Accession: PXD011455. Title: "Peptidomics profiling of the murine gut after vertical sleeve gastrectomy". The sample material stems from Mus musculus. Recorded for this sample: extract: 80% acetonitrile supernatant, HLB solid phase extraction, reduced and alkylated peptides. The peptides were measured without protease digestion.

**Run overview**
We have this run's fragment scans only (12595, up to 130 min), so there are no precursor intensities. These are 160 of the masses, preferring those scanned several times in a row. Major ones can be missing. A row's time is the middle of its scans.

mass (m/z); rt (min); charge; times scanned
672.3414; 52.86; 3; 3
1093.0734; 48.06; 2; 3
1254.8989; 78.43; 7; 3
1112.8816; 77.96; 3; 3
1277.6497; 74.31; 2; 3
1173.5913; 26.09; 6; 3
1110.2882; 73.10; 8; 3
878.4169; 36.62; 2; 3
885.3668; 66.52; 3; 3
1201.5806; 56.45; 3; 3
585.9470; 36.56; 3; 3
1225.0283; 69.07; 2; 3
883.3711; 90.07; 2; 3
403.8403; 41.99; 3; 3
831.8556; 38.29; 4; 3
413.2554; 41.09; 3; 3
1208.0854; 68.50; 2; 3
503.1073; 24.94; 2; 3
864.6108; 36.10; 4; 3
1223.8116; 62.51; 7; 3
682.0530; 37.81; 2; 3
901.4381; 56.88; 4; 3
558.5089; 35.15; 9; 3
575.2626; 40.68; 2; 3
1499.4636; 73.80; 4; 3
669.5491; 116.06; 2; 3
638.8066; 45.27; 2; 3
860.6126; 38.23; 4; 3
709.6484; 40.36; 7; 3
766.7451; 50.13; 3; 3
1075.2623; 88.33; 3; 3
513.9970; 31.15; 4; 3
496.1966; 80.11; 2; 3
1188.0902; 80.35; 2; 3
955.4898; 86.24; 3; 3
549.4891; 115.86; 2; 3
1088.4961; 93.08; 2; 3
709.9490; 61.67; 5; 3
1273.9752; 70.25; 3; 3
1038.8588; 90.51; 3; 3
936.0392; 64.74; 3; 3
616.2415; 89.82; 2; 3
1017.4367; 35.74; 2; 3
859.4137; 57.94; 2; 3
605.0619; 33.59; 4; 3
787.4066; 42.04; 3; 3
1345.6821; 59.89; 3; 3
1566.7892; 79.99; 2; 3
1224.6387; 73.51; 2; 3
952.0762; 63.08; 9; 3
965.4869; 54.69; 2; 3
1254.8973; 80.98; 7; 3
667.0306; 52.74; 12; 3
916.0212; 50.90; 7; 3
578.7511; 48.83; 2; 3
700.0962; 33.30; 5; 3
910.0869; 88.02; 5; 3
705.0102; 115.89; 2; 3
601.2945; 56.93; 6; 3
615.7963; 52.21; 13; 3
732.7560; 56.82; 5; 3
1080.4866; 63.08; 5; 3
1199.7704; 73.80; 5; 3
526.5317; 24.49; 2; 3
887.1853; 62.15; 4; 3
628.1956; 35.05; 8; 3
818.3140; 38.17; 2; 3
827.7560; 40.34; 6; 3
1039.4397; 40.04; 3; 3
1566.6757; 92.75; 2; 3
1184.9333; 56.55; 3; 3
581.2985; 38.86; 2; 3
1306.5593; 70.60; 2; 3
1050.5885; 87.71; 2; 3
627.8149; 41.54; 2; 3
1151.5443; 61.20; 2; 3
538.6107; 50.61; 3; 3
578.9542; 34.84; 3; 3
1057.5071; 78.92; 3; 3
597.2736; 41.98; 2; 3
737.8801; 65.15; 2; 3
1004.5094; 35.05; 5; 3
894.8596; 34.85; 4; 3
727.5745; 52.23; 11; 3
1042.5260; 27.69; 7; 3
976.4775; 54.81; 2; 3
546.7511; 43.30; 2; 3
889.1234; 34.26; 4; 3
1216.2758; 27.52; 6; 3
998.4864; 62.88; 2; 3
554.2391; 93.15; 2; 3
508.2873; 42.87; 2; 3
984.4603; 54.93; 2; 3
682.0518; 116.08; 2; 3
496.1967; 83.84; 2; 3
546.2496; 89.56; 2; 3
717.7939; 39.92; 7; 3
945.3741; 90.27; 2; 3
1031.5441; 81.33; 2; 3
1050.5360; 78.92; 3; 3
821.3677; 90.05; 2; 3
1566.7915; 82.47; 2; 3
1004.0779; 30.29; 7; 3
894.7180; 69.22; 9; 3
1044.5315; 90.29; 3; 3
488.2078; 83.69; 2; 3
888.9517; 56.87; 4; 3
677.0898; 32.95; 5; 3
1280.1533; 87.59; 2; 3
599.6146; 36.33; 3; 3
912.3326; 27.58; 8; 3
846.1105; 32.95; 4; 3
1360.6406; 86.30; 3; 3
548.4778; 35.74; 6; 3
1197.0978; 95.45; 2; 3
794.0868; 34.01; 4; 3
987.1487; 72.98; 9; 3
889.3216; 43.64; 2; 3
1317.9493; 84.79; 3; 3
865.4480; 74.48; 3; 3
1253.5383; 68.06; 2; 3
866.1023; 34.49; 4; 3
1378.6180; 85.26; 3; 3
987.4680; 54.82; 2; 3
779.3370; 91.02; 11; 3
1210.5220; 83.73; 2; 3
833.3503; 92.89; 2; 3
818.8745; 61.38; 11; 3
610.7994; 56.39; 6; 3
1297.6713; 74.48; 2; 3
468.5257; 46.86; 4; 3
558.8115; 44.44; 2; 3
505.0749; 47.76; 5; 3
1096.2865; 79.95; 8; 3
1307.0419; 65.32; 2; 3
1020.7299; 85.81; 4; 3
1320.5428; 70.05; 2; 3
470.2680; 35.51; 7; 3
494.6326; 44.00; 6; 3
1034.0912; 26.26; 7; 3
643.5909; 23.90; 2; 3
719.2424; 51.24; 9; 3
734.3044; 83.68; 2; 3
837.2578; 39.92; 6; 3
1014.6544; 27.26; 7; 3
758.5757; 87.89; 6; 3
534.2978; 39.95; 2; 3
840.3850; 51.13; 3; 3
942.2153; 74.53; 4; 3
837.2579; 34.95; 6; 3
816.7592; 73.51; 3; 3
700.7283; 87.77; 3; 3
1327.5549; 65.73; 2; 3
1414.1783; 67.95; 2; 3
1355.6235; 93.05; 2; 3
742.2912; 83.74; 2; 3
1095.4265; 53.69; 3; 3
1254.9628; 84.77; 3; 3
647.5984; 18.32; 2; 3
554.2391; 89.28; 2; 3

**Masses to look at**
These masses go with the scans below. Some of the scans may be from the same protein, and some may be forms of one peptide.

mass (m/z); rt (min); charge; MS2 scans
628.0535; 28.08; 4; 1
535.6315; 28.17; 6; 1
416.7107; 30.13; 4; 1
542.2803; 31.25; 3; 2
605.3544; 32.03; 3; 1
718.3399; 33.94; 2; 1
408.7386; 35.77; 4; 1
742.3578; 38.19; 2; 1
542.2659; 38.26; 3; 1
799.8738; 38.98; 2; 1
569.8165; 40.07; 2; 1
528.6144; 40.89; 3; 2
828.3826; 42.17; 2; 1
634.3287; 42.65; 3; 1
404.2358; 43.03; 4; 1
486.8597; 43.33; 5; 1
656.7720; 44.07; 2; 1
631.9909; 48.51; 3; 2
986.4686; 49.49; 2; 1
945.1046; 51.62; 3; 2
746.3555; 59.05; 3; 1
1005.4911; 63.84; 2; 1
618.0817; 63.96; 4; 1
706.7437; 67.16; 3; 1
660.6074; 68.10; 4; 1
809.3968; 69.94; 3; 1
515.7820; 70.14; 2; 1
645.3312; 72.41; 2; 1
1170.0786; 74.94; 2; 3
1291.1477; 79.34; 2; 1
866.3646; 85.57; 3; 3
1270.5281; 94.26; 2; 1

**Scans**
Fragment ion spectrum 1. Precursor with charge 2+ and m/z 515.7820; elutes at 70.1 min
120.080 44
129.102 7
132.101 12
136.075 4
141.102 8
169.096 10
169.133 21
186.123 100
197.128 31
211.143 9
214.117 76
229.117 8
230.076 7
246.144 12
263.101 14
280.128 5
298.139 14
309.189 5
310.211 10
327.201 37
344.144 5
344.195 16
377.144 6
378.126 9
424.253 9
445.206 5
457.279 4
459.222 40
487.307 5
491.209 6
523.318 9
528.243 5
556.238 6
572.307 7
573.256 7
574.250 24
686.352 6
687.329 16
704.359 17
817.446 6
Candidate peptides:
- NVLPVFDNL	very likely, 95%
From: Cathepsin D (Ctsd, P18242)
Fragment annotation: 120.08 -> immonium F, 132.10 -> y1, 169.13 -> int. PV-CO, 186.12 -> a2, 197.13 -> int. PV, 211.14 -> int. LP, 214.12 -> b2, 229.12 -> y2-NH3, 230.08 -> int. DN, 246.14 -> y2, 263.10 -> int. FD, 309.19 -> b3-H2O, 310.21 -> int. VLP, 327.20 -> b3, 344.14 -> y3-NH3, 344.20 -> int. PVF, 377.14 -> int. FDN, 424.25 -> b4, 457.28 -> int. LPVF, 459.22 -> int. PVFD, 491.21 -> y4-NH3, 523.32 -> b5, 686.35 -> y6-H2O, 687.33 -> y6-NH3, 704.36 -> y6, 817.45 -> y7

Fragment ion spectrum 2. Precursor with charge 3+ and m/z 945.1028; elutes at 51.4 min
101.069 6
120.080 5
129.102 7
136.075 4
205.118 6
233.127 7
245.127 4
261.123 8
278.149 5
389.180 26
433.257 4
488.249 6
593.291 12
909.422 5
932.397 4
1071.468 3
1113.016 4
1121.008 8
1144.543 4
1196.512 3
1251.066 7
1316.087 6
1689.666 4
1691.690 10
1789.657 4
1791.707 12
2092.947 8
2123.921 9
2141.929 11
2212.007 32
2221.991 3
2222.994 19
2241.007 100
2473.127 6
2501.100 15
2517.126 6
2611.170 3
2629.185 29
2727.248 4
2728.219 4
Candidate peptides: no peptide assigned

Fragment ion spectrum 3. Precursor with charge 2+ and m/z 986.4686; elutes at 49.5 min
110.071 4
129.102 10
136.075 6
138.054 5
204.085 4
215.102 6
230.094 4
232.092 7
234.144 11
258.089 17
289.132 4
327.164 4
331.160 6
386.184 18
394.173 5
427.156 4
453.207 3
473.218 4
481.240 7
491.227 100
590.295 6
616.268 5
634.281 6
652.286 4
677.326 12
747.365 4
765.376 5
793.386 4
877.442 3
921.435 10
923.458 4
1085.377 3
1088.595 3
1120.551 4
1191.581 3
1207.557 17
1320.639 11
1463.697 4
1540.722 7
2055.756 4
Candidate peptides:
- SGSLSGYLSQDTVSVPC(cam)KS	near certain, 99%
From: Cathepsin D (Ctsd, P18242)
Fragment annotation: 136.08 -> immonium Y, 230.09 -> int. PC(cam)-CO, 232.09 -> b3, 234.14 -> y2, 258.09 -> int. PC(cam), 289.13 -> int. C(cam)K, 327.16 -> b4-H2O, 386.18 -> int. PC(cam)K, 394.17 -> y3, 473.22 -> y4-H2O, 491.23 -> y4, 590.30 -> y5, 634.28 -> b7-H2O, 652.29 -> b7, 677.33 -> y6, 747.37 -> b8-H2O, 765.38 -> b8, 877.44 -> y8, 1207.56 -> y11, 1320.64 -> y12, 1463.70 -> b15-H2O, 1540.72 -> y14

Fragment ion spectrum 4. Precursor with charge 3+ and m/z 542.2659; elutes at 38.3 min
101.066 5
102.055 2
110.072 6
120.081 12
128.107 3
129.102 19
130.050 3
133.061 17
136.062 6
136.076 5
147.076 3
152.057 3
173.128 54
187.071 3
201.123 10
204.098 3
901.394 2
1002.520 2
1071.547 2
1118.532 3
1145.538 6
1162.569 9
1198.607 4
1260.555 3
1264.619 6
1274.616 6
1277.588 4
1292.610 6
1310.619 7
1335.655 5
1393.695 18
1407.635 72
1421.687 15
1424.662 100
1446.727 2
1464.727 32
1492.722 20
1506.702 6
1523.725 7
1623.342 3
Candidate peptides:
- TVFDRDNNRVGFAN	near certain, 99%
From: Cathepsin D (Ctsd, P18242)
Fragment annotation: 120.08 -> immonium F, 133.06 -> y1, 173.13 -> a2, 187.07 -> y2-NH3, 201.12 -> b2, 204.10 -> y2, 1118.53 -> b9, 1145.54 -> y10-NH3, 1162.57 -> y10, 1260.56 -> y11-NH3, 1274.62 -> b11, 1277.59 -> y11, 1393.70 -> a12, 1407.64 -> y12-NH3, 1421.69 -> b12, 1424.66 -> y12, 1464.73 -> a13, 1492.72 -> b13, 1506.70 -> y13-NH3, 1523.73 -> y13

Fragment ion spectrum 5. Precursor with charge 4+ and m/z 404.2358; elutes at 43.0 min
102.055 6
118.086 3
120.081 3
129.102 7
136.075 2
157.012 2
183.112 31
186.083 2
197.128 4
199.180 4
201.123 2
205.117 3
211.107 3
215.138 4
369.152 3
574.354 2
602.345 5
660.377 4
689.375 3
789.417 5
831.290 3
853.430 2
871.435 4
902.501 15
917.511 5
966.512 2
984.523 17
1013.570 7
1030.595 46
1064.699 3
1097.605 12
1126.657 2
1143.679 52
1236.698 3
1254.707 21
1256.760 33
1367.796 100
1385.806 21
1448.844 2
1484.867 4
Candidate peptides:
- EVELLKIERRSEL	near certain, 99%
From: Peptidyl-prolyl cis-trans isomerase FKBP2 (Fkbp2, P45878)
Fragment annotation: 102.06 -> a1, 201.12 -> a2, 211.11 -> b2-H2O, 660.38 -> y5, 789.42 -> y6, 902.50 -> y7, 1013.57 -> y8-NH3, 1030.60 -> y8, 1126.66 -> y9-NH3, 1143.68 -> y9, 1256.76 -> y10, 1367.80 -> y11-H2O, 1385.81 -> y11, 1484.87 -> y12

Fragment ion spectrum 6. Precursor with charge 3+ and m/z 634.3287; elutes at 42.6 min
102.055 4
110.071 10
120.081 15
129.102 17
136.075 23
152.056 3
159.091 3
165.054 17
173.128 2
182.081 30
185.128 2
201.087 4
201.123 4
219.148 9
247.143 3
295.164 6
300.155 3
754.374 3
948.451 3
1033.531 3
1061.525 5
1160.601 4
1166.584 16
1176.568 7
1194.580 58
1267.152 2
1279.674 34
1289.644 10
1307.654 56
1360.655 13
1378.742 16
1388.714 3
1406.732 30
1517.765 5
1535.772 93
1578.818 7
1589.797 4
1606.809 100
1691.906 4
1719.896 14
Candidate peptides:
- FVKQHLC(cam)GSHLVEALY	very likely, 90%
From: Insulin-2 (Ins2, P01326)
Fragment annotation: 102.06 -> immonium E, 110.07 -> immonium H, 120.08 -> immonium F, 136.08 -> immonium Y, 182.08 -> y1, 185.13 -> int. AL, 201.09 -> int. EA, 219.15 -> a2, 247.14 -> b2, 295.16 -> y2, 300.16 -> int. VEA, 1166.58 -> a10, 1176.57 -> b10-H2O, 1194.58 -> b10, 1279.67 -> a11, 1289.64 -> b11-H2O, 1307.65 -> b11, 1378.74 -> a12, 1388.71 -> b12-H2O, 1406.73 -> b12, 1517.77 -> b13-H2O, 1535.77 -> b13, 1578.82 -> a14, 1589.80 -> b14-NH3, 1606.81 -> b14, 1691.91 -> a15, 1719.90 -> b15

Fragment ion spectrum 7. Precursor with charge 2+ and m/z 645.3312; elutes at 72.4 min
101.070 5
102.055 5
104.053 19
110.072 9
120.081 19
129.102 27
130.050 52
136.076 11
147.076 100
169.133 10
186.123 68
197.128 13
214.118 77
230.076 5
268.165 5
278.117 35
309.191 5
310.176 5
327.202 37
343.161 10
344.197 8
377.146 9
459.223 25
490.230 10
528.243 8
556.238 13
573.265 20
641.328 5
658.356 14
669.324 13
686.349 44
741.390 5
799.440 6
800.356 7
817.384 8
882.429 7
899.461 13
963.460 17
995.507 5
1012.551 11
Compared with scan 1, this peptide measures about 259.10 Da heavier. The peaks in common include scan 1's b2 and b3. Moved by the same mass: scan 1's y6 to 963.46 (y8 here).
Candidate peptides:
- NVLPVFDNLMQ	near certain, 99%
From: Cathepsin D (Ctsd, P18242)
Fragment annotation: 101.07 -> immonium Q, 104.05 -> immonium M, 120.08 -> immonium F, 130.05 -> y1-NH3, 147.08 -> y1, 169.13 -> int. PV-CO, 186.12 -> a2, 197.13 -> int. PV, 214.12 -> b2, 230.08 -> int. DN, 278.12 -> y2, 309.19 -> b3-H2O, 310.18 -> b3-NH3, 327.20 -> b3, 343.16 -> int. DNL, 344.20 -> int. PVF, 377.15 -> int. FDN, 459.22 -> int. PVFD, 490.23 -> int. FDNL, 573.27 -> int. PVFDN, 686.35 -> int. PVFDNL, 882.43 -> b8-NH3, 899.46 -> b8, 963.46 -> y8, 1012.55 -> b9

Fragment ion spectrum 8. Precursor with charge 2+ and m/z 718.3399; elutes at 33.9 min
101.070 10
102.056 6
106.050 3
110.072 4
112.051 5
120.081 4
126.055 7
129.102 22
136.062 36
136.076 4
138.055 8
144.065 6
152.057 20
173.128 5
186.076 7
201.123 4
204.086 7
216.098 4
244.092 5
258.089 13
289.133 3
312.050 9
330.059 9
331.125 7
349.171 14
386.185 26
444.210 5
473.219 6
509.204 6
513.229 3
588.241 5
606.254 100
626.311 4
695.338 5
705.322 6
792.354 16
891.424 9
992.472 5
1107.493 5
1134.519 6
Candidate peptides:
- LSQDTVSVPC(cam)KSD	near certain, 99%
From: Cathepsin D (Ctsd, P18242)
Fragment annotation: 101.07 -> immonium Q, 173.13 -> a2, 201.12 -> b2, 216.10 -> int. SQ, 244.09 -> int. QD, 258.09 -> int. PC(cam), 289.13 -> int. C(cam)K, 331.13 -> int. SQD, 349.17 -> y3, 386.19 -> int. PC(cam)K, 444.21 -> b4, 473.22 -> int. PC(cam)KS, 509.20 -> y4, 588.24 -> y5-H2O, 606.25 -> y5, 626.31 -> b6-H2O, 705.32 -> y6, 792.35 -> y7, 891.42 -> y8, 992.47 -> y9, 1107.49 -> y10

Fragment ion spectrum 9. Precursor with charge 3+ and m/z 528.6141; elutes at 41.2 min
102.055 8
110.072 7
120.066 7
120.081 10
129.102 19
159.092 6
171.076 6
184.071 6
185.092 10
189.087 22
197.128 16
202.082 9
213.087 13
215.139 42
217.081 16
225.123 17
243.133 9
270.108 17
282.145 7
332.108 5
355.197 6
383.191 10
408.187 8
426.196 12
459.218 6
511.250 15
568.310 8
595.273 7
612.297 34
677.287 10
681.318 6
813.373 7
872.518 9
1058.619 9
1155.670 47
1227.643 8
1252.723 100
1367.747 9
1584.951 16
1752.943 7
Candidate peptides:
- SEDPPSVVEVRKLE	very likely, 90%
From: Dipeptidyl peptidase 2 (Dpp7, Q9ET22)
Fragment annotation: 102.06 -> immonium E, 189.09 -> a2, 217.08 -> b2, 243.13 -> y2-H2O, 282.15 -> int. PPS, 332.11 -> b3, 872.52 -> y7, 1058.62 -> y9, 1155.67 -> y10, 1252.72 -> y11, 1367.75 -> y12

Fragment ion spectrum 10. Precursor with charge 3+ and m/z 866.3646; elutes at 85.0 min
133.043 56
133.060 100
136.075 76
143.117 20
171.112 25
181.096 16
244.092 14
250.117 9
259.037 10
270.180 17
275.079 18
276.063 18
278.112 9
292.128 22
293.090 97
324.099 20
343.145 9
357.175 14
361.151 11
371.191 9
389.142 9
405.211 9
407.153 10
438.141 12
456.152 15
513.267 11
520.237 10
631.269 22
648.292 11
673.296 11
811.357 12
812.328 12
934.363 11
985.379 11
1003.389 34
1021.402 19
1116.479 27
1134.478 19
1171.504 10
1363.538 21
Candidate peptides:
- GIVDQC(cam)C(cam)TSIC(cam)SLYQLENYC(cam)N	near certain, 99%
From: Insulin-2 (Ins2, P01326) (or a close relative)
Fragment annotation: 133.04 -> immonium C(cam), 133.06 -> y1, 136.08 -> immonium Y, 143.12 -> a2, 171.11 -> b2, 244.09 -> int. DQ, 250.12 -> int. NY-CO, 270.18 -> b3, 275.08 -> y2-H2O, 276.06 -> y2-NH3, 278.11 -> int. NY, 292.13 -> int. YQ, 293.09 -> y2, 324.10 -> int. YC(cam), 357.18 -> int. LEN, 361.15 -> int. SIC(cam), 371.19 -> int. QLE, 389.14 -> int. ENY-H2O, 405.21 -> int. LYQ, 407.15 -> int. ENY, 438.14 -> y3-H2O, 456.15 -> y3, 513.27 -> b5, 520.24 -> int. LENY, 673.30 -> b6, 934.36 -> b8, 1003.39 -> b9-H2O, 1021.40 -> b9, 1116.48 -> b10-H2O, 1134.48 -> b10, 1363.54 -> b12-H2O

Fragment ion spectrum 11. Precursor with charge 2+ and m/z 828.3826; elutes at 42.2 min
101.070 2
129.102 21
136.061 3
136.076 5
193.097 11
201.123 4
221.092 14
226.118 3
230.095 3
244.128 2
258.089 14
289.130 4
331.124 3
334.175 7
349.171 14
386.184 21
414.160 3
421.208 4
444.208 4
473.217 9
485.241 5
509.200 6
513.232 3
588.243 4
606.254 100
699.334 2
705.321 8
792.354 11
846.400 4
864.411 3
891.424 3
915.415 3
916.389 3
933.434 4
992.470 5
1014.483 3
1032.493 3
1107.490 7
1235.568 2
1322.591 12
Compared with scan 8, the neutral mass is about 220.09 Da heavier. Recurring here: scan 8's y3, y4, y5, y6, y7, y8, y9 and y10. Shifted by that mass: that scan's b2 to 421.21 (b4 here).
Candidate peptides:
- GYLSQDTVSVPC(cam)KSD	near certain, 99%
From: Cathepsin D (Ctsd, P18242)
Fragment annotation: 101.07 -> immonium Q, 136.08 -> immonium Y, 193.10 -> a2, 201.12 -> int. LS, 221.09 -> b2, 230.10 -> int. PC(cam)-CO, 258.09 -> int. PC(cam), 289.13 -> int. C(cam)K, 331.12 -> int. SQD, 334.18 -> b3, 349.17 -> y3, 386.18 -> int. PC(cam)K, 421.21 -> b4, 444.21 -> int. LSQD, 473.22 -> int. PC(cam)KS, 509.20 -> y4, 588.24 -> y5-H2O, 606.25 -> y5, 705.32 -> y6, 792.35 -> y7, 846.40 -> b8-H2O, 864.41 -> b8, 891.42 -> y8, 933.43 -> b9-H2O, 992.47 -> y9, 1032.49 -> b10-H2O, 1107.49 -> y10, 1322.59 -> y12

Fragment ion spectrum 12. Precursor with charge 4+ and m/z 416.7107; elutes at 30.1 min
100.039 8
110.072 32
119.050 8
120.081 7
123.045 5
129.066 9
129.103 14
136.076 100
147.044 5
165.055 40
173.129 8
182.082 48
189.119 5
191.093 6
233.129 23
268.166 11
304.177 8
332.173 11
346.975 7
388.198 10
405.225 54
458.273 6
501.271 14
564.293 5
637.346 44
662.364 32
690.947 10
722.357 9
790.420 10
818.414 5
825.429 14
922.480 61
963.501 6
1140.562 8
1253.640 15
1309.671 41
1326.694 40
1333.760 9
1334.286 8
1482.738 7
Candidate peptides:
- HHFIQHFLREHY	toss-up, 40%
- YGAILGVYMRPSSSY	long shot, 20%
- anything else	toss-up, 40%
From: Patched domain-containing protein 4 (Ptchd4, B9EKX1), if the peptide is right
Fragment annotation under the best match: 110.07 -> immonium H, 120.08 -> immonium F, 136.08 -> immonium Y, 182.08 -> y1, 332.17 -> b5(2+), 1482.74 -> b11

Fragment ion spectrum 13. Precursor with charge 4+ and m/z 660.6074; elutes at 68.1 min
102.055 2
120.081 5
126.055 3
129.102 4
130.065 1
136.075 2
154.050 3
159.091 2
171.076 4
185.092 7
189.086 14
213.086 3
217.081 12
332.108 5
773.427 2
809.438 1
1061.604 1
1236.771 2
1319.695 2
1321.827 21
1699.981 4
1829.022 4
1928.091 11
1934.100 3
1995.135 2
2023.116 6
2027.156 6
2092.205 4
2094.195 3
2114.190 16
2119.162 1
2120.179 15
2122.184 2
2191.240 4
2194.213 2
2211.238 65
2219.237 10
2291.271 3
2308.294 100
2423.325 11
Compared with scan 9, the neutral mass is about 1055.58 Da heavier. Recurring here: scan 9's b2 and b3. Moved by the same mass: that scan's y7 to 1928.09 (y16 here), y9 to 2114.19 (y18 here), y10 to 2211.24 (y19 here), y11 to 2308.29 (y20 here), y12 to 2423.33 (y21 here).
Candidate peptides:
- SEDPPSVVEVRKLESTLIREWVA	very likely, 90%
From: Dipeptidyl peptidase 2 (Dpp7, Q9ET22)
Fragment annotation: 102.06 -> immonium E, 159.09 -> immonium W, 185.09 -> int. PS, 189.09 -> a2, 213.09 -> int. DP, 217.08 -> b2, 332.11 -> b3, 773.43 -> y6, 1699.98 -> y14, 1829.02 -> y15, 1928.09 -> y16, 2027.16 -> y17, 2114.19 -> y18, 2194.21 -> y19-NH3, 2211.24 -> y19, 2291.27 -> y20-NH3, 2308.29 -> y20, 2423.33 -> y21

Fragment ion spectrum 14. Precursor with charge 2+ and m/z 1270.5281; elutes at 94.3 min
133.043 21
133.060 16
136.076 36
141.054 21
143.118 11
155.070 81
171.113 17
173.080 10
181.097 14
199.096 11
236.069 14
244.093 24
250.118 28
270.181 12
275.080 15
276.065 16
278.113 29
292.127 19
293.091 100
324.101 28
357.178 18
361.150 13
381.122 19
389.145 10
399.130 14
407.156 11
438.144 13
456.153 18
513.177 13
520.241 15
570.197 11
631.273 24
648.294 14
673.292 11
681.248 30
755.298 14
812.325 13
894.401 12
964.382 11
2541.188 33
Relative to scan 10, the neutral mass is about 57.03 Da lighter. Recurring here: that scan's y1, y2 and y3. Moved by the same mass: that scan's b9 to 964.38 (b8 here).
Candidate peptides:
- IVDQC(cam)C(cam)TSIC(cam)SLYQLENYC(cam)N	very likely, 90%
From: Insulin-2 (Ins2, P01326) (or a close relative)
Fragment annotation: 133.04 -> immonium C(cam), 133.06 -> y1, 136.08 -> immonium Y, 275.08 -> y2-H2O, 276.07 -> y2-NH3, 293.09 -> y2, 357.18 -> int. LEN, 361.15 -> int. SIC(cam), 389.15 -> int. ENY-H2O, 407.16 -> int. ENY, 438.14 -> y3-H2O, 456.15 -> y3, 520.24 -> int. LENY, 570.20 -> y4, 812.33 -> y6, 964.38 -> b8

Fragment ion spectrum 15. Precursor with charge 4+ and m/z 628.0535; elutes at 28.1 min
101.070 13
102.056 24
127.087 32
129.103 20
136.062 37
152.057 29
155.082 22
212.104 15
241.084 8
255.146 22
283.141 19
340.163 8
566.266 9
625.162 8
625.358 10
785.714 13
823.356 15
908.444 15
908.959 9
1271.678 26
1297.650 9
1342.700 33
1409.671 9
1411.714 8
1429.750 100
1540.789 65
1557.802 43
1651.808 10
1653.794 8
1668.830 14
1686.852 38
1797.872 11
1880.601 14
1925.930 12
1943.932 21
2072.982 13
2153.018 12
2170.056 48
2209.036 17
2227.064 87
Candidate peptides:
- GPGAGPEQEEQSAGQKRPSKNDEL	near certain, 98%
From: Hypoxia up-regulated protein 1 (Hyou1, Q9JKR6)
Fragment annotation: 101.07 -> immonium Q, 102.06 -> immonium E, 127.09 -> a2, 155.08 -> b2, 212.10 -> b3, 255.15 -> a4, 283.14 -> b4, 340.16 -> b5, 566.27 -> b7, 785.71 -> y22(3+), 823.36 -> b9, 908.44 -> y16(2+), 1271.68 -> y11, 1342.70 -> y12, 1411.71 -> y13-H2O, 1429.75 -> y13, 1540.79 -> y14-NH3, 1557.80 -> y14, 1668.83 -> y15-H2O, 1686.85 -> y15, 1797.87 -> y16-H2O, 1925.93 -> y17-H2O, 1943.93 -> y17, 2072.98 -> y18, 2153.02 -> y19-NH3, 2170.06 -> y19, 2209.04 -> y20-H2O, 2227.06 -> y20

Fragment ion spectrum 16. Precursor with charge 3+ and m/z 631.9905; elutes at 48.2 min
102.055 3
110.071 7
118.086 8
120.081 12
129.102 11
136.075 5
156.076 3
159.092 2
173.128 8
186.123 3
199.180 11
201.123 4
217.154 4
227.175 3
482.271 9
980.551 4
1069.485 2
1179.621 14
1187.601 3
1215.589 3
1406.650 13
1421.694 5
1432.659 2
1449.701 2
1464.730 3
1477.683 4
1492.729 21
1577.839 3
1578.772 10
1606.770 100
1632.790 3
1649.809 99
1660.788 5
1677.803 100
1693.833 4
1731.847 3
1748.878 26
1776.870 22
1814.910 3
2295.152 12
Relative to scan 4, the neutral mass is about 269.17 Da heavier. Shared peaks include that scan's b2, b12 and b13. Moved by the same mass: scan 4's y12 to 1693.83 (y15 here).
Candidate peptides:
- TVFDRDNNRVGFANAVV	very likely, 90%
From: Cathepsin D (Ctsd, P18242)
Fragment annotation: 118.09 -> y1, 120.08 -> immonium F, 173.13 -> a2, 201.12 -> b2, 217.15 -> y2, 1421.69 -> b12, 1464.73 -> a13, 1492.73 -> b13, 1578.77 -> a14, 1606.77 -> b14, 1649.81 -> a15, 1660.79 -> b15-NH3, 1677.80 -> b15, 1693.83 -> y15, 1748.88 -> a16, 1776.87 -> b16

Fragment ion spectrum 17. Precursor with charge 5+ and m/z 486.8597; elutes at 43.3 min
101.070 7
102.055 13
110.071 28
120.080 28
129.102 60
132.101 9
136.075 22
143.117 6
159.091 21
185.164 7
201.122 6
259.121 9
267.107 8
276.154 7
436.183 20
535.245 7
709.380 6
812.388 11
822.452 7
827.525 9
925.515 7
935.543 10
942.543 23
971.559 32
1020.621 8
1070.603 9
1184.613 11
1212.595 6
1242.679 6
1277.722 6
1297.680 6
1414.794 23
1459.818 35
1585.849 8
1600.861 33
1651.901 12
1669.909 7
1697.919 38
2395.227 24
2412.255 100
Candidate peptides:
- HEWKKLILTQHWPPTVC(cam)KE	near certain, 99%
From: Ribonuclease T2-B (Rnaset2b, C0HKG6)
Fragment annotation: 101.07 -> immonium Q, 102.06 -> immonium E, 110.07 -> immonium H, 159.09 -> immonium W, 259.12 -> y4-H2O(2+), 267.11 -> b2, 276.15 -> y2, 436.18 -> y3, 535.25 -> y4, 709.38 -> b5, 812.39 -> y7-H2O, 822.45 -> b6, 925.52 -> y15(2+), 935.54 -> b7, 1277.72 -> b10, 1414.79 -> b11, 1600.86 -> b12, 1697.92 -> b13

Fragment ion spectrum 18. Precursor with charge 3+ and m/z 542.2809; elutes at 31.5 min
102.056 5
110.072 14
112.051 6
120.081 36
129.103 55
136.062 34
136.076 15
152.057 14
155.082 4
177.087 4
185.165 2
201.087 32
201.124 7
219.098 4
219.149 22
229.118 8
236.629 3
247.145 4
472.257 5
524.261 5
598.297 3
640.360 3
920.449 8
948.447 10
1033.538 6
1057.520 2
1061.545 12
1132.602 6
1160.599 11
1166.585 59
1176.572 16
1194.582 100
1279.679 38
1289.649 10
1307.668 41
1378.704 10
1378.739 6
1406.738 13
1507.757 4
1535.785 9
Against scan 6, this peptide measures about 276.14 Da lighter. Recurring here: that scan's b2, b10, b11, b12 and b13.
Candidate peptides:
- FVKQHLC(cam)GSHLVEA	near certain, 99%
From: Insulin-2 (Ins2, P01326)
Fragment annotation: 102.06 -> immonium E, 110.07 -> immonium H, 120.08 -> immonium F, 201.09 -> y2-H2O, 201.12 -> int. VE-CO, 219.10 -> y2, 219.15 -> a2, 229.12 -> int. VE, 247.15 -> b2, 640.36 -> b5, 1057.52 -> b9, 1166.59 -> a10, 1176.57 -> b10-H2O, 1194.58 -> b10, 1279.68 -> a11, 1289.65 -> b11-H2O, 1307.67 -> b11, 1378.70 -> y12, 1378.74 -> a12, 1406.74 -> b12, 1535.79 -> b13

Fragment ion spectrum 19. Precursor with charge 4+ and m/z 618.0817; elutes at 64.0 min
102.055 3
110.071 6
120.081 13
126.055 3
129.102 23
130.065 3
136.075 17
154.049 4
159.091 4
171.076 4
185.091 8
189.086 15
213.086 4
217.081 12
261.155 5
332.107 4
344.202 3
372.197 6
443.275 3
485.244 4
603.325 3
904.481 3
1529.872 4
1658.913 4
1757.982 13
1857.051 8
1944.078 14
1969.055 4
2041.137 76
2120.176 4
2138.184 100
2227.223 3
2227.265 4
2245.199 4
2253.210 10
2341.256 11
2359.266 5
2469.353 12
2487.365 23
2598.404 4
Relative to scan 13, the neutral mass is about 170.10 Da lighter. Shared peaks include scan 13's b2 and b3. Moved by the same mass: scan 13's y6 to 603.33 (y4 here), y14 to 1529.87 (y12 here), y15 to 1658.91 (y13 here), y16 to 1757.98 (y14 here), y17 to 1857.05 (y15 here).
Candidate peptides:
- SEDPPSVVEVRKLESTLIREW	near certain, 99%
From: Dipeptidyl peptidase 2 (Dpp7, Q9ET22)
Fragment annotation: 102.06 -> immonium E, 159.09 -> immonium W, 185.09 -> int. PS, 189.09 -> a2, 213.09 -> int. DP, 217.08 -> b2, 332.11 -> b3, 603.33 -> y4, 904.48 -> y7, 1529.87 -> y12, 1658.91 -> y13, 1757.98 -> y14, 1857.05 -> y15, 1944.08 -> y16, 2041.14 -> y17, 2120.18 -> y18-H2O, 2138.18 -> y18, 2253.21 -> y19

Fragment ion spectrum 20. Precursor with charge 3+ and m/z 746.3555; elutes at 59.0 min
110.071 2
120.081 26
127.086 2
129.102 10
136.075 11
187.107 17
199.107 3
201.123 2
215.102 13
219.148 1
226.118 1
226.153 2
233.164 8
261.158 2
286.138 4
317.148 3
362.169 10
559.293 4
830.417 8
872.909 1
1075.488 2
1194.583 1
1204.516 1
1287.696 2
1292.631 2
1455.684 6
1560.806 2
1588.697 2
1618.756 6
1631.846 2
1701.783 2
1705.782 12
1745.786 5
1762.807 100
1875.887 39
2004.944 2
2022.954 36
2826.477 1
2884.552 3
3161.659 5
Candidate peptides:
- DVFIGSYYTVFDRDNNRVG	near certain, 99%
From: Cathepsin D (Ctsd, P18242)
Fragment annotation: 120.08 -> immonium F, 136.08 -> immonium Y, 187.11 -> a2, 201.12 -> int. TV, 215.10 -> b2, 233.16 -> int. FI-CO, 261.16 -> int. FI, 362.17 -> b3, 559.29 -> y5, 830.42 -> y7, 872.91 -> y15-H2O(2+), 1075.49 -> y9-NH3, 1455.68 -> y12, 1618.76 -> y13, 1705.78 -> y14, 1745.79 -> y15-NH3, 1762.81 -> y15, 1875.89 -> y16, 2004.94 -> y17-H2O, 2022.95 -> y17

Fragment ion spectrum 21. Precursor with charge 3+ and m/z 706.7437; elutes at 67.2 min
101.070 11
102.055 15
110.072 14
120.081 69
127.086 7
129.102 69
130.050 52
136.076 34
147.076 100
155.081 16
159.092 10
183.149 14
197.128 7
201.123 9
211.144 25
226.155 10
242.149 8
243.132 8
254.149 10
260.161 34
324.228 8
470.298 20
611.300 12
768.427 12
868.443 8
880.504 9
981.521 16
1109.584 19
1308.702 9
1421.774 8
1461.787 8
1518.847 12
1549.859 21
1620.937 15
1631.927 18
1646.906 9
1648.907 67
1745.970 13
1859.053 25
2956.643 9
Candidate peptides:
- GPVEEVKELQKAIGAVPLIQ	near certain, 99%
From: Cathepsin D (Ctsd, P18242)
Fragment annotation: 101.07 -> immonium Q, 102.06 -> immonium E, 127.09 -> a2, 130.05 -> y1-NH3, 147.08 -> y1, 155.08 -> b2, 183.15 -> int. PL-CO, 197.13 -> int. PV, 211.14 -> int. PL, 226.16 -> a3, 242.15 -> y2-H2O, 243.13 -> y2-NH3, 254.15 -> b3, 260.16 -> y2, 324.23 -> int. PLI, 470.30 -> y4, 611.30 -> b6, 868.44 -> b8, 981.52 -> b9, 1109.58 -> b10, 1308.70 -> b12, 1421.77 -> b13, 1461.79 -> b14-NH3, 1549.86 -> b15, 1620.94 -> a16, 1631.93 -> b16-NH3, 1648.91 -> b16, 1745.97 -> b17, 1859.05 -> b18

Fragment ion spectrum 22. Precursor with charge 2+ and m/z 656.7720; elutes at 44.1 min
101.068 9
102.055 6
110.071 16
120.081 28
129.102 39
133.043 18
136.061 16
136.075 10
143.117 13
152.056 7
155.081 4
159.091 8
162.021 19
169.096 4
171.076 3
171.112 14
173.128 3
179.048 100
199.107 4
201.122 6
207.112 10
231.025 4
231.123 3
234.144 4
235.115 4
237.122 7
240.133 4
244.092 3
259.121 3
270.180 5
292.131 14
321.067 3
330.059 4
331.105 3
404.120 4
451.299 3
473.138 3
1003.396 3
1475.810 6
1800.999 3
Candidate peptides:
- GIVDQC(cam)C(cam)TSIC(cam)	very likely, 85%
- anything else	long shot, 15%
From: Insulin-2 (Ins2, P01326) (or a close relative)
Fragment annotation: 133.04 -> immonium C(cam), 143.12 -> a2, 171.11 -> b2, 179.05 -> y1, 270.18 -> b3, 292.13 -> y2, 404.12 -> int. DQC(cam), 1003.40 -> b9-H2O

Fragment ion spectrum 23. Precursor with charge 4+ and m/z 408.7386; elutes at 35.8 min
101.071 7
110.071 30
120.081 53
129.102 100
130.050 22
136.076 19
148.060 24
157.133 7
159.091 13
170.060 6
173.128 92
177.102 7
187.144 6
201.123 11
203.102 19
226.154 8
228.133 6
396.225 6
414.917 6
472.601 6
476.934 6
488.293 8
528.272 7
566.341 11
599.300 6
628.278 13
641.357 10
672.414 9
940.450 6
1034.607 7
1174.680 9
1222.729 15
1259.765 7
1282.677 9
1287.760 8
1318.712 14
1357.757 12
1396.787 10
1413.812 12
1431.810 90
Candidate peptides:
- SLGDKINLSQKKTSL	very likely, 90%
From: Coatomer subunit beta (Copb1, Q9JIF7)
Fragment annotation: 101.07 -> immonium Q, 173.13 -> a2, 201.12 -> b2, 566.34 -> y10(2+), 1259.77 -> y11, 1357.76 -> y12-NH3, 1396.79 -> b13-NH3, 1413.81 -> b13, 1431.81 -> y13

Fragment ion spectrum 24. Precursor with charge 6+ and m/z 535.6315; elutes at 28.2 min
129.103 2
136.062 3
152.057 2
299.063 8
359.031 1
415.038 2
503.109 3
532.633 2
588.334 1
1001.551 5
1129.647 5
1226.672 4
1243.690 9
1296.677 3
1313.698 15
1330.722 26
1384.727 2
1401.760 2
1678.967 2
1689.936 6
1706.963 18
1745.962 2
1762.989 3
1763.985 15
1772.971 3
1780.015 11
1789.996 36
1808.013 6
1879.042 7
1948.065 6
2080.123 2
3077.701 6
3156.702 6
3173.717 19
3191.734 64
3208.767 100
Candidate peptides: no peptide assigned

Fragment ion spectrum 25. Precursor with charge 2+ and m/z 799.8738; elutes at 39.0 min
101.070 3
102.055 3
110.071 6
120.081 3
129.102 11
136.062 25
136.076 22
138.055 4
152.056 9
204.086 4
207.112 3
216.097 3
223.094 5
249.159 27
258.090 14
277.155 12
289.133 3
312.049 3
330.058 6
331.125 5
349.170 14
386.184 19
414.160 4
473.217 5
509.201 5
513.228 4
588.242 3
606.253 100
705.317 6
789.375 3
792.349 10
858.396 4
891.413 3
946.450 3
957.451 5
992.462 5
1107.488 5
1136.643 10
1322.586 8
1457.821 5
Compared with scan 11, the neutral mass is about 57.02 Da lighter. The peaks in common include scan 11's y4, y5, y6, y7, y8, y9, y10 and y12. Shifted by that mass: scan 11's b3 to 277.16 (b2 here).
Candidate peptides:
- YLSQDTVSVPC(cam)KSD	near certain, 99%
From: Cathepsin D (Ctsd, P18242)
Fragment annotation: 101.07 -> immonium Q, 136.08 -> immonium Y, 216.10 -> int. SQ, 249.16 -> a2, 258.09 -> int. PC(cam), 277.16 -> b2, 289.13 -> int. C(cam)K, 331.13 -> int. SQD, 349.17 -> y3, 386.18 -> int. PC(cam)K, 473.22 -> int. PC(cam)KS, 509.20 -> y4, 588.24 -> y5-H2O, 606.25 -> y5, 705.32 -> y6, 789.38 -> b7-H2O, 792.35 -> y7, 891.41 -> y8, 992.46 -> y9, 1107.49 -> y10, 1322.59 -> y12

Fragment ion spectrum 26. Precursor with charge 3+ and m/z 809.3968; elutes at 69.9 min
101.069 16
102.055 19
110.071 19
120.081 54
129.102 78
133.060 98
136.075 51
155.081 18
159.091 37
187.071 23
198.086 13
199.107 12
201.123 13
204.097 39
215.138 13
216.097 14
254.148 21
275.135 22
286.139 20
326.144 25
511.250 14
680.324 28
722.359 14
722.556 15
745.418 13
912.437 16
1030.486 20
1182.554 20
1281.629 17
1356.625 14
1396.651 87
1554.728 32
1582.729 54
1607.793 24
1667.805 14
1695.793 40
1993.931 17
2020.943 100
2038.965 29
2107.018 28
Candidate peptides:
- PGVYTKVC(cam)NYVDWIQNTIAAN	near certain, 99%
From: Trypsin-4 (Try4, Q9R0T7)
Fragment annotation: 101.07 -> immonium Q, 133.06 -> y1, 136.08 -> immonium Y, 155.08 -> b2, 159.09 -> immonium W, 187.07 -> y2-NH3, 198.09 -> int. NT-H2O, 204.10 -> y2, 215.14 -> int. TI, 216.10 -> int. NT, 254.15 -> b3, 275.14 -> y3, 745.42 -> b7, 912.44 -> b15(2+), 1182.55 -> b10, 1281.63 -> b11, 1396.65 -> b12, 1554.73 -> a13, 1582.73 -> b13, 1695.79 -> b14, 2020.94 -> b17-H2O, 2038.97 -> b17

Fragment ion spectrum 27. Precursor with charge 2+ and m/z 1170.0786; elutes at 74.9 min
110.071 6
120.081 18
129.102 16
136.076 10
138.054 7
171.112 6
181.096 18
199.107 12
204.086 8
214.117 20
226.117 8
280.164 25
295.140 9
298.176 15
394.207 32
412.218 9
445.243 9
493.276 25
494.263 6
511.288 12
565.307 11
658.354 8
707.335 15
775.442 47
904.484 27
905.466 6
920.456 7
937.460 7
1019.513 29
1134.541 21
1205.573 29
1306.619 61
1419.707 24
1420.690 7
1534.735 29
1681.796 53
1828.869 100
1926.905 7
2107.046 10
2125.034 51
Candidate peptides:
- VNPTVFFDITADDEPLGRVSF	near certain, 99%
From: Peptidyl-prolyl cis-trans isomerase A (Ppia, P17742)
Fragment annotation: 120.08 -> immonium F, 171.11 -> int. LG, 181.10 -> int. PT-H2O, 199.11 -> int. PT, 214.12 -> b2, 280.16 -> int. PTV-H2O, 298.18 -> int. PTV, 394.21 -> b4-H2O, 412.22 -> b4, 445.24 -> int. PTVF, 493.28 -> b5-H2O, 494.26 -> b5-NH3, 511.29 -> b5, 565.31 -> y5, 658.35 -> b6, 707.34 -> int. PTVFFD, 775.44 -> y7, 904.48 -> y8, 920.46 -> b8, 1019.51 -> y9, 1134.54 -> y10, 1205.57 -> y11, 1306.62 -> y12, 1419.71 -> y13, 1534.74 -> y14, 1681.80 -> y15, 1828.87 -> y16

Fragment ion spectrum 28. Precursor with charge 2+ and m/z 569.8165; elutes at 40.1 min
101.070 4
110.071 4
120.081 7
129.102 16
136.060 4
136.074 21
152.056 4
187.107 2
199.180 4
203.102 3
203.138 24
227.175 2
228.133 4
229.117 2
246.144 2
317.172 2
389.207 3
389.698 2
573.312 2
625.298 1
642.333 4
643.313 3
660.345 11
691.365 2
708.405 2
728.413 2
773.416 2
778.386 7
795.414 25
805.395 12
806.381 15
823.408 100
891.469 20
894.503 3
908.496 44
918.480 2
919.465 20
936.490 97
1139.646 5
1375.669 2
Candidate peptides: unidentified

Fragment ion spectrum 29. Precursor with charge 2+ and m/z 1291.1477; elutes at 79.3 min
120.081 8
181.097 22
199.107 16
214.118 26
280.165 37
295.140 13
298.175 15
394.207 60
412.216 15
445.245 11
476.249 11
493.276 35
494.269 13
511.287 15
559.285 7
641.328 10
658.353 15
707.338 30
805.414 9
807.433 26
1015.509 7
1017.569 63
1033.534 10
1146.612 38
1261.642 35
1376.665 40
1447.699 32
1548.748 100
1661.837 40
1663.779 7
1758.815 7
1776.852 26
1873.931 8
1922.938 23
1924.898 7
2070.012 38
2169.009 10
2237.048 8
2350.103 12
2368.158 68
Compared with scan 27, this peptide measures about 242.14 Da heavier. The peaks in common include scan 27's b2, b4, b5 and b6. Moved by the same mass: scan 27's y5 to 807.43 (y7 here), y7 to 1017.57 (y9 here), y8 to 1146.61 (y10 here), y9 to 1261.64 (y11 here), y10 to 1376.67 (y12 here).
Candidate peptides:
- VNPTVFFDITADDEPLGRVSFEL	near certain, 99%
From: Peptidyl-prolyl cis-trans isomerase A (Ppia, P17742)
Fragment annotation: 120.08 -> immonium F, 181.10 -> int. PT-H2O, 199.11 -> int. PT, 214.12 -> b2, 280.17 -> int. PTV-H2O, 298.18 -> int. PTV, 394.21 -> b4-H2O, 412.22 -> b4, 445.25 -> int. PTVF, 493.28 -> b5-H2O, 511.29 -> b5, 641.33 -> b6-NH3, 658.35 -> b6, 707.34 -> int. PTVFFD, 805.41 -> b7, 807.43 -> y7, 1017.57 -> y9, 1033.53 -> b9, 1146.61 -> y10, 1261.64 -> y11, 1376.67 -> y12, 1447.70 -> y13, 1548.75 -> y14, 1661.84 -> y15, 1776.85 -> y16, 2070.01 -> b19-NH3, 2368.16 -> y21

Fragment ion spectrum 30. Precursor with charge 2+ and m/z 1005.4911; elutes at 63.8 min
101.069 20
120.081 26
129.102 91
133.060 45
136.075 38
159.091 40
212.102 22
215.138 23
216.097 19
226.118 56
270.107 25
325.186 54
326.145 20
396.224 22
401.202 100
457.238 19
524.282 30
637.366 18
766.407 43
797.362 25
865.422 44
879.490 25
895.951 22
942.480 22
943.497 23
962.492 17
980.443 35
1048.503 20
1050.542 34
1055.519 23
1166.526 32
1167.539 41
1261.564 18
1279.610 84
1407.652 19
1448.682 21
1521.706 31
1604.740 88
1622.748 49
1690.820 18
Relative to scan 26, this peptide measures about 416.20 Da lighter. Shared peaks include scan 26's y1. Shifted by that mass: that scan's b11 to 865.42 (b7 here), b12 to 980.44 (b8 here), b13 to 1166.53 (b9 here), b14 to 1279.61 (b10 here), b17 to 1622.75 (b13 here).
Candidate peptides:
- TKVC(cam)NYVDWIQNTIAAN	near certain, 98%
From: Trypsin-4 (Try4, Q9R0T7)
Fragment annotation: 101.07 -> immonium Q, 133.06 -> y1, 136.08 -> immonium Y, 159.09 -> immonium W, 457.24 -> int. IQNT, 865.42 -> b7, 980.44 -> b8, 1166.53 -> b9, 1167.54 -> b9 M+1, 1279.61 -> b10, 1407.65 -> b11, 1521.71 -> b12, 1604.74 -> b13-H2O, 1622.75 -> b13

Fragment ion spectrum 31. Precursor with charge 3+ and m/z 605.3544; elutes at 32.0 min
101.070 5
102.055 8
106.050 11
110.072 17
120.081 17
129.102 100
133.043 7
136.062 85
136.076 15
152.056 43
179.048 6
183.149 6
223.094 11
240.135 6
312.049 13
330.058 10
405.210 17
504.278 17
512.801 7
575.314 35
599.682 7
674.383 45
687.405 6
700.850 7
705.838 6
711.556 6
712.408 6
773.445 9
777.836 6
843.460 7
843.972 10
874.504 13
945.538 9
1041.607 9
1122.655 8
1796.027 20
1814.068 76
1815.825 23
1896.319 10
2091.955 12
Candidate peptides:
- KSQGKVLQATVVAVGSGGK	very likely, 90%
From: 10 kDa heat shock protein, mitochondrial (Hspe1, Q64433)
Fragment annotation: 101.07 -> immonium Q, 129.10 -> y1-H2O, 405.21 -> y5, 504.28 -> y6, 575.31 -> y7, 599.68 -> precursor-NH3(3+), 674.38 -> y8, 874.50 -> y10, 945.54 -> y11, 1041.61 -> b10, 1122.66 -> b11-H2O

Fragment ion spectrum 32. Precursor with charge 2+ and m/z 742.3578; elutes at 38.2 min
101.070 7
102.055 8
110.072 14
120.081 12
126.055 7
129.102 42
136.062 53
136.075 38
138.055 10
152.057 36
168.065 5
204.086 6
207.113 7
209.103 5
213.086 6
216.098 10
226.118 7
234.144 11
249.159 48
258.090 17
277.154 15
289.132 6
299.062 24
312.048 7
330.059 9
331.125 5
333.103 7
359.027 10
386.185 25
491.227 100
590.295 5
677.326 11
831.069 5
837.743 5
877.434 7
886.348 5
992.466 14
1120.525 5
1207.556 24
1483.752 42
Against scan 25, this peptide measures about 115.03 Da lighter. Recurring here: that scan's b2. Moved by the same mass: that scan's y3 to 234.14 (y2 here), y5 to 491.23 (y4 here), y6 to 590.30 (y5 here), y7 to 677.33 (y6 here), y9 to 877.43 (y8 here).
Candidate peptides:
- YLSQDTVSVPC(cam)KS	near certain, 99%
From: Cathepsin D (Ctsd, P18242)
Fragment annotation: 101.07 -> immonium Q, 136.08 -> immonium Y, 216.10 -> int. SQ, 234.14 -> y2, 249.16 -> a2, 258.09 -> int. PC(cam), 277.15 -> b2, 289.13 -> int. C(cam)K, 331.13 -> int. SQD, 386.19 -> int. PC(cam)K, 491.23 -> y4, 590.30 -> y5, 677.33 -> y6, 877.43 -> y8, 992.47 -> y9, 1120.53 -> y10, 1207.56 -> y11

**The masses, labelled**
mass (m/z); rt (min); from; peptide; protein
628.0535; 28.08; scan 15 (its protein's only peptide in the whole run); GPGAGPEQEEQSAGQKRPSKNDEL; Hyou1 (rests on one peptide)
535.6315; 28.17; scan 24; not assigned; -
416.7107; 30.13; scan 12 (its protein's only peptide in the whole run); HHFIQHFLREHY (only a guess); Ptchd4, if the peptide is right (rests on one peptide)
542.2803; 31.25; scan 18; FVKQHLC(cam)GSHLVEA; Ins2
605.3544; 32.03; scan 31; KSQGKVLQATVVAVGSGGK; Hspe1
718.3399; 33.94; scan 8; LSQDTVSVPC(cam)KSD; Ctsd
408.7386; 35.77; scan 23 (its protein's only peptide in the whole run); SLGDKINLSQKKTSL; Copb1 (rests on one peptide)
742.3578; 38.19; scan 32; YLSQDTVSVPC(cam)KS; Ctsd
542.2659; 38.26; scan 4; TVFDRDNNRVGFAN; Ctsd
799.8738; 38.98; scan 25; YLSQDTVSVPC(cam)KSD; Ctsd
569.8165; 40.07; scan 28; not assigned; -
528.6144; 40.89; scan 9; SEDPPSVVEVRKLE; Dpp7
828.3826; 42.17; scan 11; GYLSQDTVSVPC(cam)KSD; Ctsd
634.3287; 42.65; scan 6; FVKQHLC(cam)GSHLVEALY; Ins2
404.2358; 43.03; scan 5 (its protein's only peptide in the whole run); EVELLKIERRSEL; Fkbp2 (rests on one peptide)
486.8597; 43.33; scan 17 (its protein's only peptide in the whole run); HEWKKLILTQHWPPTVC(cam)KE; Rnaset2b (rests on one peptide)
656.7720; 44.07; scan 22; GIVDQC(cam)C(cam)TSIC(cam); Ins2 (or a close relative)
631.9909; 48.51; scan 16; TVFDRDNNRVGFANAVV; Ctsd
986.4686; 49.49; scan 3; SGSLSGYLSQDTVSVPC(cam)KS; Ctsd
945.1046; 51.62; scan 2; not assigned; -
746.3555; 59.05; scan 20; DVFIGSYYTVFDRDNNRVG; Ctsd
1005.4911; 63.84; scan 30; TKVC(cam)NYVDWIQNTIAAN; Try4
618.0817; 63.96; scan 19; SEDPPSVVEVRKLESTLIREW; Dpp7
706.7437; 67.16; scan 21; GPVEEVKELQKAIGAVPLIQ; Ctsd
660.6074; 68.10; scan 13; SEDPPSVVEVRKLESTLIREWVA; Dpp7
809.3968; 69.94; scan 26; PGVYTKVC(cam)NYVDWIQNTIAAN; Try4
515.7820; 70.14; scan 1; NVLPVFDNL; Ctsd
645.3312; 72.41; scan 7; NVLPVFDNLMQ; Ctsd
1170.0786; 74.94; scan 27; VNPTVFFDITADDEPLGRVSF; Ppia
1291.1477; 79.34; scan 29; VNPTVFFDITADDEPLGRVSFEL; Ppia
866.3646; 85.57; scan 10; GIVDQC(cam)C(cam)TSIC(cam)SLYQLENYC(cam)N; Ins2 (or a close relative)
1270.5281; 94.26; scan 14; IVDQC(cam)C(cam)TSIC(cam)SLYQLENYC(cam)N; Ins2 (or a close relative)

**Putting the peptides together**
- Scans 1, 3, 4, 7, 8, 11, 16, 20, 21, 25 and 32: 11 peptides of Cathepsin D (Ctsd, P18242). These scans cover residues 144-163, 208-218, 301-320 and 385-409 of its 410 residues.
- Scans 6, 10, 14, 18 and 22: 5 peptides of Insulin-2 (Ins2, P01326). These scans cover residues 25-40 and 90-110 of its 110 residues. 3 of the peptides could also come from a close relative.
- Scans 9, 13 and 19: 3 peptides of Dipeptidyl peptidase 2 (Dpp7, Q9ET22). These scans cover residues 462-484 of its 506 residues.
- Scans 26 and 30: 2 peptides of Trypsin-4 (Try4, Q9R0T7). These scans cover residues 226-246 of its 246 residues.
- Scans 27 and 29: 2 peptides of Peptidyl-prolyl cis-trans isomerase A (Ppia, P17742). These scans cover residues 2-24 of its 164 residues.